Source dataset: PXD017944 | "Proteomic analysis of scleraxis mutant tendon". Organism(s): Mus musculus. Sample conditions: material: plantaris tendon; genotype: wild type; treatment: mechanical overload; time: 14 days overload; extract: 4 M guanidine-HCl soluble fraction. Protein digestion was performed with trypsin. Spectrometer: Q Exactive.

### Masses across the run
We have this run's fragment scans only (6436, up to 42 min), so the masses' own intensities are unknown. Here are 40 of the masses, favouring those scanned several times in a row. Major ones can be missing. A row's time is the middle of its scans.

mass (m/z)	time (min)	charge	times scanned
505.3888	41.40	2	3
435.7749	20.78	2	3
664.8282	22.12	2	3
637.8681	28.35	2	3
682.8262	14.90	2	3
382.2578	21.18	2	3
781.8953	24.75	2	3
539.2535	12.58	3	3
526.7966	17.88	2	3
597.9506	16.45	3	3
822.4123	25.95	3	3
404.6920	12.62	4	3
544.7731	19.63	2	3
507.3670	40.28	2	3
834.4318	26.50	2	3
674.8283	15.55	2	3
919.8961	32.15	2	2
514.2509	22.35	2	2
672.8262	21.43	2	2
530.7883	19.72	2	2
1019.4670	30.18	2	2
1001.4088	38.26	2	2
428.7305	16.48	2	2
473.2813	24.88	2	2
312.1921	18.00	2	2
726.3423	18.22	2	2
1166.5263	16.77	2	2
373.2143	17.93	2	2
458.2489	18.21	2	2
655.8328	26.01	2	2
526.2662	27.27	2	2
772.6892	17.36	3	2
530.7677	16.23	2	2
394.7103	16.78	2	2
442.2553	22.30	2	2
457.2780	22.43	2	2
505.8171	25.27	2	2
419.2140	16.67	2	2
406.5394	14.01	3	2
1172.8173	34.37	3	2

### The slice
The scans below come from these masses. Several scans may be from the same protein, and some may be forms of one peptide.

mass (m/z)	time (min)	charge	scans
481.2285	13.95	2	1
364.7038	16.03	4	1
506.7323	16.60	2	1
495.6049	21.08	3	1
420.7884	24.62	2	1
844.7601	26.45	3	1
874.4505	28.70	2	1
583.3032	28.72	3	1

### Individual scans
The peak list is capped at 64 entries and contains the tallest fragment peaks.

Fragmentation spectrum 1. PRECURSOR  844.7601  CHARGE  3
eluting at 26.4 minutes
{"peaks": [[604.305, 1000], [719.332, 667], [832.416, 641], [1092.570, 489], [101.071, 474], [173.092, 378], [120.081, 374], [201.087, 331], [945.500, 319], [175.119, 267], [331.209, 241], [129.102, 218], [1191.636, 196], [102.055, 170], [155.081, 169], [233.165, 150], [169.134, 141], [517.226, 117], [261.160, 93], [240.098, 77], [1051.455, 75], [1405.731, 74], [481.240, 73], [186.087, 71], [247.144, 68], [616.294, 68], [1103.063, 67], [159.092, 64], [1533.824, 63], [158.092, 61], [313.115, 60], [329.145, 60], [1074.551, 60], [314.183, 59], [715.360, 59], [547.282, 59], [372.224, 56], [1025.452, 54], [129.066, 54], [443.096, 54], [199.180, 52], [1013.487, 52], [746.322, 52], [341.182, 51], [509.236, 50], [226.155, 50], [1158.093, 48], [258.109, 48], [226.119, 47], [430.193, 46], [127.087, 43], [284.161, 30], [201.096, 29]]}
Matched peaks:
m/z 101.071: immonium Q
m/z 102.055: immonium E
m/z 120.081: immonium F
m/z 127.087: internal-GP-CO
m/z 155.081: internal-GP
m/z 158.092: y1-NH3
m/z 173.092: a2
m/z 175.119: y1
m/z 186.087: internal-QG
m/z 201.087: b2
m/z 233.165: internal-FL-CO
m/z 240.098: internal-EQ-H2O
m/z 247.144: internal-VF
m/z 258.109: internal-EQ
m/z 261.160: internal-FL
m/z 284.161: internal-PVS
m/z 314.183: y3-NH3
m/z 329.145: b3
m/z 331.209: y3
m/z 341.182: internal-SGPV
m/z 430.193: internal-GEKD
m/z 547.282: y5
m/z 604.305: y6
m/z 719.332: y7
m/z 832.416: y8
m/z 945.500: y9
m/z 1074.551: y10-H2O
m/z 1092.570: y10
m/z 1191.636: y11
m/z 1405.731: y13
m/z 1533.824: y14
Candidate: AEQGSGPVSGEKDVVFLIDGSEGVR
Confidence in the match: 99%

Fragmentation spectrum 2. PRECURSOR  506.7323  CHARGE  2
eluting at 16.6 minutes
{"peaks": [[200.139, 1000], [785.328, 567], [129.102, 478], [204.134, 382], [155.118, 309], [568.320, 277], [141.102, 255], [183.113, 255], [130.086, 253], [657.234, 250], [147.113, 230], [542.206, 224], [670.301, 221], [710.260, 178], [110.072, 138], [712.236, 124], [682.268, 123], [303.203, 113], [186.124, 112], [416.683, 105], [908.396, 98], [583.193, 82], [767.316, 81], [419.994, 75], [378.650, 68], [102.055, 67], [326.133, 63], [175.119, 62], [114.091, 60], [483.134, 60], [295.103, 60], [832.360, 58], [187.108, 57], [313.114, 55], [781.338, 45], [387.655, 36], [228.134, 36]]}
Matched peaks:
m/z 102.055: immonium E
m/z 129.102: y1-H2O
m/z 130.086: y1-NH3
m/z 147.113: y1
m/z 186.124: y2-H2O
m/z 187.108: y2-NH3
m/z 200.139: a2
m/z 204.134: y2
m/z 228.134: b2
m/z 303.203: y3
m/z 326.133: b3-NH3
m/z 483.134: internal-DSE[Cation:Na]E
m/z 670.301: y6
m/z 682.268: a6
m/z 710.260: b6
m/z 767.316: y7-H2O
m/z 785.328: y7
Candidate: NIDSEEVGK plus a sodium ion in place of a proton (+21.982 Da), site not determined
Confidence in the match: 90%

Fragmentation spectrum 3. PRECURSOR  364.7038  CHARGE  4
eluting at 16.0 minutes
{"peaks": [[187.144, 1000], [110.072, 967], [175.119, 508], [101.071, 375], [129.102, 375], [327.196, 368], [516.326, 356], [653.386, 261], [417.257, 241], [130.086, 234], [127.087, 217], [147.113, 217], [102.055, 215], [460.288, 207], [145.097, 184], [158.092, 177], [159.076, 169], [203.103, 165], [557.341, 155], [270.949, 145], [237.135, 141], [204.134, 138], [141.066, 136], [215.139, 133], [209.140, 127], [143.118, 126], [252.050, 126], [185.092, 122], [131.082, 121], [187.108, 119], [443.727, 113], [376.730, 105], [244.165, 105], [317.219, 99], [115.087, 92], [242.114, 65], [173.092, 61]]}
Matched peaks:
m/z 102.055: immonium E
m/z 110.072: immonium H
m/z 131.082: internal-TG-CO
m/z 141.066: internal-TG-H2O
m/z 158.092: y1-NH3
m/z 159.076: internal-TG
m/z 175.119: y1
m/z 185.092: internal-TT-H2O
m/z 187.144: a2
m/z 203.103: internal-TT
m/z 209.140: internal-VH-CO
m/z 215.139: b2
m/z 237.135: internal-VH
m/z 327.196: y5 2+
m/z 376.730: y6 2+
m/z 417.257: y3
m/z 516.326: y4
m/z 653.386: y5
Candidate: TLTGTTEVHVNKR
Confidence in the match: 99%

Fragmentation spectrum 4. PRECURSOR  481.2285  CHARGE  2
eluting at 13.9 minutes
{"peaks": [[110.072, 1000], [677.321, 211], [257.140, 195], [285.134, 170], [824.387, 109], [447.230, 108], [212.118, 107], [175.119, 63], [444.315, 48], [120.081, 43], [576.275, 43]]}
Matched peaks:
m/z 110.072: immonium H
m/z 120.081: immonium F
m/z 175.119: y1
m/z 257.140: a2
m/z 285.134: b2
m/z 447.230: y5
m/z 576.275: y6
m/z 677.321: y7
m/z 824.387: y8
Candidate: HFTEAGGSR
Confidence in the match: 99%

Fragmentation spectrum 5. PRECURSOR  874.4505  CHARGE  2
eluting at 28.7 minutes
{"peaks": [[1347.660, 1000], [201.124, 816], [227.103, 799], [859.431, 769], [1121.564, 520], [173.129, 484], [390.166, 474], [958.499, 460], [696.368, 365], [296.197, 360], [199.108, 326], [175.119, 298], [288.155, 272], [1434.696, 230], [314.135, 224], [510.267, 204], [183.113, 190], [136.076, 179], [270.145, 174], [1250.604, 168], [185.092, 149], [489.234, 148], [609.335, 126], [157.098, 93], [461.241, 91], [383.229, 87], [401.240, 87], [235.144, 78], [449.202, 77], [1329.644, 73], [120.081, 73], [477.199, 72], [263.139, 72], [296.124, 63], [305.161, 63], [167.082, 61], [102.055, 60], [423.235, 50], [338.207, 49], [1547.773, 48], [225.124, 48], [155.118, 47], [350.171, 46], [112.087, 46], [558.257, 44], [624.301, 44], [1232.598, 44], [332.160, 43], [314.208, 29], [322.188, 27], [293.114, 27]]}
Matched peaks:
m/z 102.055: immonium E
m/z 112.087: immonium R-NH3
m/z 120.081: immonium F
m/z 136.076: immonium Y
m/z 157.098: internal-SP-CO
m/z 167.082: internal-SP-H2O
m/z 173.129: a2
m/z 175.119: y1
m/z 183.113: b2-H2O
m/z 185.092: internal-SP
m/z 199.108: internal-PE-CO
m/z 201.124: b2
m/z 227.103: internal-PE
m/z 235.144: internal-YV-CO
m/z 263.139: internal-YV
m/z 270.145: internal-SLS-H2O
m/z 288.155: internal-SLS
m/z 293.114: internal-EY
m/z 296.124: internal-SPE-H2O
m/z 296.197: b3-H2O
m/z 305.161: y2-NH3
m/z 314.135: internal-SPE
m/z 314.208: b3
m/z 322.188: y2
m/z 332.160: internal-VYS-H2O
m/z 350.171: internal-VYS
m/z 383.229: b4-H2O
m/z 390.166: internal-PEY
m/z 401.240: b4
m/z 423.235: y3
m/z 477.199: internal-SPEY
m/z 489.234: internal-PEYV
m/z 510.267: y4
m/z 609.335: y5
m/z 696.368: y6
m/z 859.431: y7
m/z 958.499: y8
m/z 1121.564: y9
m/z 1232.598: y10-H2O
m/z 1250.604: y10
m/z 1329.644: y11-H2O
m/z 1347.660: y11
m/z 1434.696: y12
m/z 1547.773: y13
Candidate: ISLSPEYVYSVSTFR
Confidence in the match: 99%

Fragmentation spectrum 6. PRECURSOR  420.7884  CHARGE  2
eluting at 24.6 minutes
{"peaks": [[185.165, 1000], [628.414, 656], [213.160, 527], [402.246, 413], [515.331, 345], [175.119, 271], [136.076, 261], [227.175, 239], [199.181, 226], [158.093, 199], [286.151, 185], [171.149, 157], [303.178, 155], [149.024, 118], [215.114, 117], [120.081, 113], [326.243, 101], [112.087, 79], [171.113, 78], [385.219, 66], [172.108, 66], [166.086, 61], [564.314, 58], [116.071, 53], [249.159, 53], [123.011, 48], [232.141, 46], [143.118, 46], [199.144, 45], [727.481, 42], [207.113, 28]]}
Matched peaks:
m/z 112.087: immonium R-NH3
m/z 143.118: internal-VA-CO
m/z 158.093: y1-NH3
m/z 171.113: internal-VA
m/z 175.119: y1
m/z 185.165: a2
m/z 199.181: internal-LL-CO
m/z 213.160: b2
m/z 215.114: y2-NH3
m/z 227.175: internal-LL
m/z 232.141: y2
m/z 286.151: y3-NH3
m/z 303.178: y3
m/z 326.243: b3
m/z 385.219: y4-NH3
m/z 402.246: y4
m/z 515.331: y5
m/z 628.414: y6
m/z 727.481: y7
Candidate: LVLLVAGR
Confidence in the match: 99%

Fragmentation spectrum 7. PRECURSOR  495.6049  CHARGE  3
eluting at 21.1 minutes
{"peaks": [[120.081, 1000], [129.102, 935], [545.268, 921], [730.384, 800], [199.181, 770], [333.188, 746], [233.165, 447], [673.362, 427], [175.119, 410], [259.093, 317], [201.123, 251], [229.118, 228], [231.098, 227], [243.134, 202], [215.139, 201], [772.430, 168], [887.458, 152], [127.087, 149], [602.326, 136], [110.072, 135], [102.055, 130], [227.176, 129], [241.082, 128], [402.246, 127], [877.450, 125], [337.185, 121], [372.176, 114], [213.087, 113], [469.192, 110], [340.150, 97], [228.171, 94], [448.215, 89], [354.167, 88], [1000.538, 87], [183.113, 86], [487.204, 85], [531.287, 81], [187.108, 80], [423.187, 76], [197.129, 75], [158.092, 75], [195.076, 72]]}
Matched peaks:
m/z 102.055: immonium E
m/z 158.092: y1-NH3
m/z 175.119: y1
m/z 199.181: a2
m/z 227.176: b2
m/z 333.188: y3
m/z 337.185: y6 2+
m/z 354.167: internal-IEE-H2O
m/z 372.176: internal-IEE
m/z 448.215: y4
m/z 487.204: internal-EELD
m/z 545.268: y5
m/z 673.362: y6
m/z 772.430: y7
m/z 887.458: y8
m/z 1000.538: y9
Candidate: IIEELDVKPDGTR
Confidence in the match: 99%

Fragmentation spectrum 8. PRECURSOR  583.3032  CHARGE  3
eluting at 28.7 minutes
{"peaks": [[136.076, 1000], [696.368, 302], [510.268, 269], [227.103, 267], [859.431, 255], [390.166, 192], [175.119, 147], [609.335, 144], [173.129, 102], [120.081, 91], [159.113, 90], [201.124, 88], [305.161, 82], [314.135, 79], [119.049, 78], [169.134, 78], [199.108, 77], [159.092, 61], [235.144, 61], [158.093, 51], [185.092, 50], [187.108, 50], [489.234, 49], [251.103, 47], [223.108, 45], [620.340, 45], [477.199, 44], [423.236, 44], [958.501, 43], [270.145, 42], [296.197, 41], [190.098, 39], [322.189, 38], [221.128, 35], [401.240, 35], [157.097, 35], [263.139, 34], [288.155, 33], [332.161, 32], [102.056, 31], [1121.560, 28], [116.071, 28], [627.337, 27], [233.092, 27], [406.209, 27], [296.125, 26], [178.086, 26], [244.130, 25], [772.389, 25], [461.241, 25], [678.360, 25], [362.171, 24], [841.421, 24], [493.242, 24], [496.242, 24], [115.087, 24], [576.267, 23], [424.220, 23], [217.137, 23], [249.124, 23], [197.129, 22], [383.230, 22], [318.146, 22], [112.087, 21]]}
The same neutral mass as scan 5, in a different charge state and at about the same time. The peaks in common include that scan's y2, y3, y4, y5, y6, y7, y8 and y9.
Matched peaks:
m/z 102.056: immonium E
m/z 112.087: immonium R-NH3
m/z 120.081: immonium F
m/z 136.076: immonium Y
m/z 157.097: internal-SP-CO
m/z 158.093: y1-NH3
m/z 159.113: internal-SV-CO
m/z 173.129: a2
m/z 175.119: y1
m/z 185.092: internal-SP
m/z 187.108: internal-SV
m/z 199.108: internal-PE-CO
m/z 201.124: b2
m/z 221.128: internal-TF-CO
m/z 223.108: internal-YS-CO
m/z 227.103: internal-PE
m/z 233.092: internal-YS-H2O
m/z 235.144: internal-YV-CO
m/z 249.124: internal-TF
m/z 251.103: internal-YS
m/z 263.139: internal-YV
m/z 270.145: internal-SLS-H2O
m/z 288.155: internal-SLS
m/z 296.125: internal-SPE-H2O
m/z 296.197: b3-H2O
m/z 305.161: y2-NH3
m/z 314.135: internal-SPE
m/z 322.189: y2
m/z 383.230: b4-H2O
m/z 390.166: internal-PEY
m/z 401.240: b4
m/z 406.209: y3-NH3
m/z 423.236: y3
m/z 477.199: internal-SPEY
m/z 489.234: internal-PEYV
m/z 493.242: y4-NH3
m/z 510.268: y4
m/z 609.335: y5
m/z 627.337: b6
m/z 678.360: y6-H2O
m/z 696.368: y6
m/z 772.389: b7-H2O
m/z 841.421: y7-H2O
m/z 859.431: y7
m/z 958.501: y8
m/z 1121.560: y9
Candidate: ISLSPEYVYSVSTFR
Confidence in the match: 99%

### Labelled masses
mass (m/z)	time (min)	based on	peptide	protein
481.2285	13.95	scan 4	HFTEAGGSR	Col6a3
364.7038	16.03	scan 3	TLTGTTEVHVNKR	Col6a3
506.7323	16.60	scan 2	NIDSEEVGK plus a sodium ion in place of a proton (+21.982 Da), site not determined	Col6a3
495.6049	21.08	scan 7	IIEELDVKPDGTR	Col6a3
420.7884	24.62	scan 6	LVLLVAGR	Col6a3
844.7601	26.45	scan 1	AEQGSGPVSGEKDVVFLIDGSEGVR	Col6a3
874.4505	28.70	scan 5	ISLSPEYVYSVSTFR	Col6a3
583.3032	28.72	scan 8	ISLSPEYVYSVSTFR	Col6a3

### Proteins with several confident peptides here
- Scans 1, 2, 3, 4, 5, 6, 7 and 8: 7 peptides of Collagen alpha-3(VI) chain (Col6a3, E9PWQ3). These scans cover residues 625-637, 729-737, 861-873, 943-950, 1014-1038, 1378-1392 and 1777-1785 of its 3284 residues.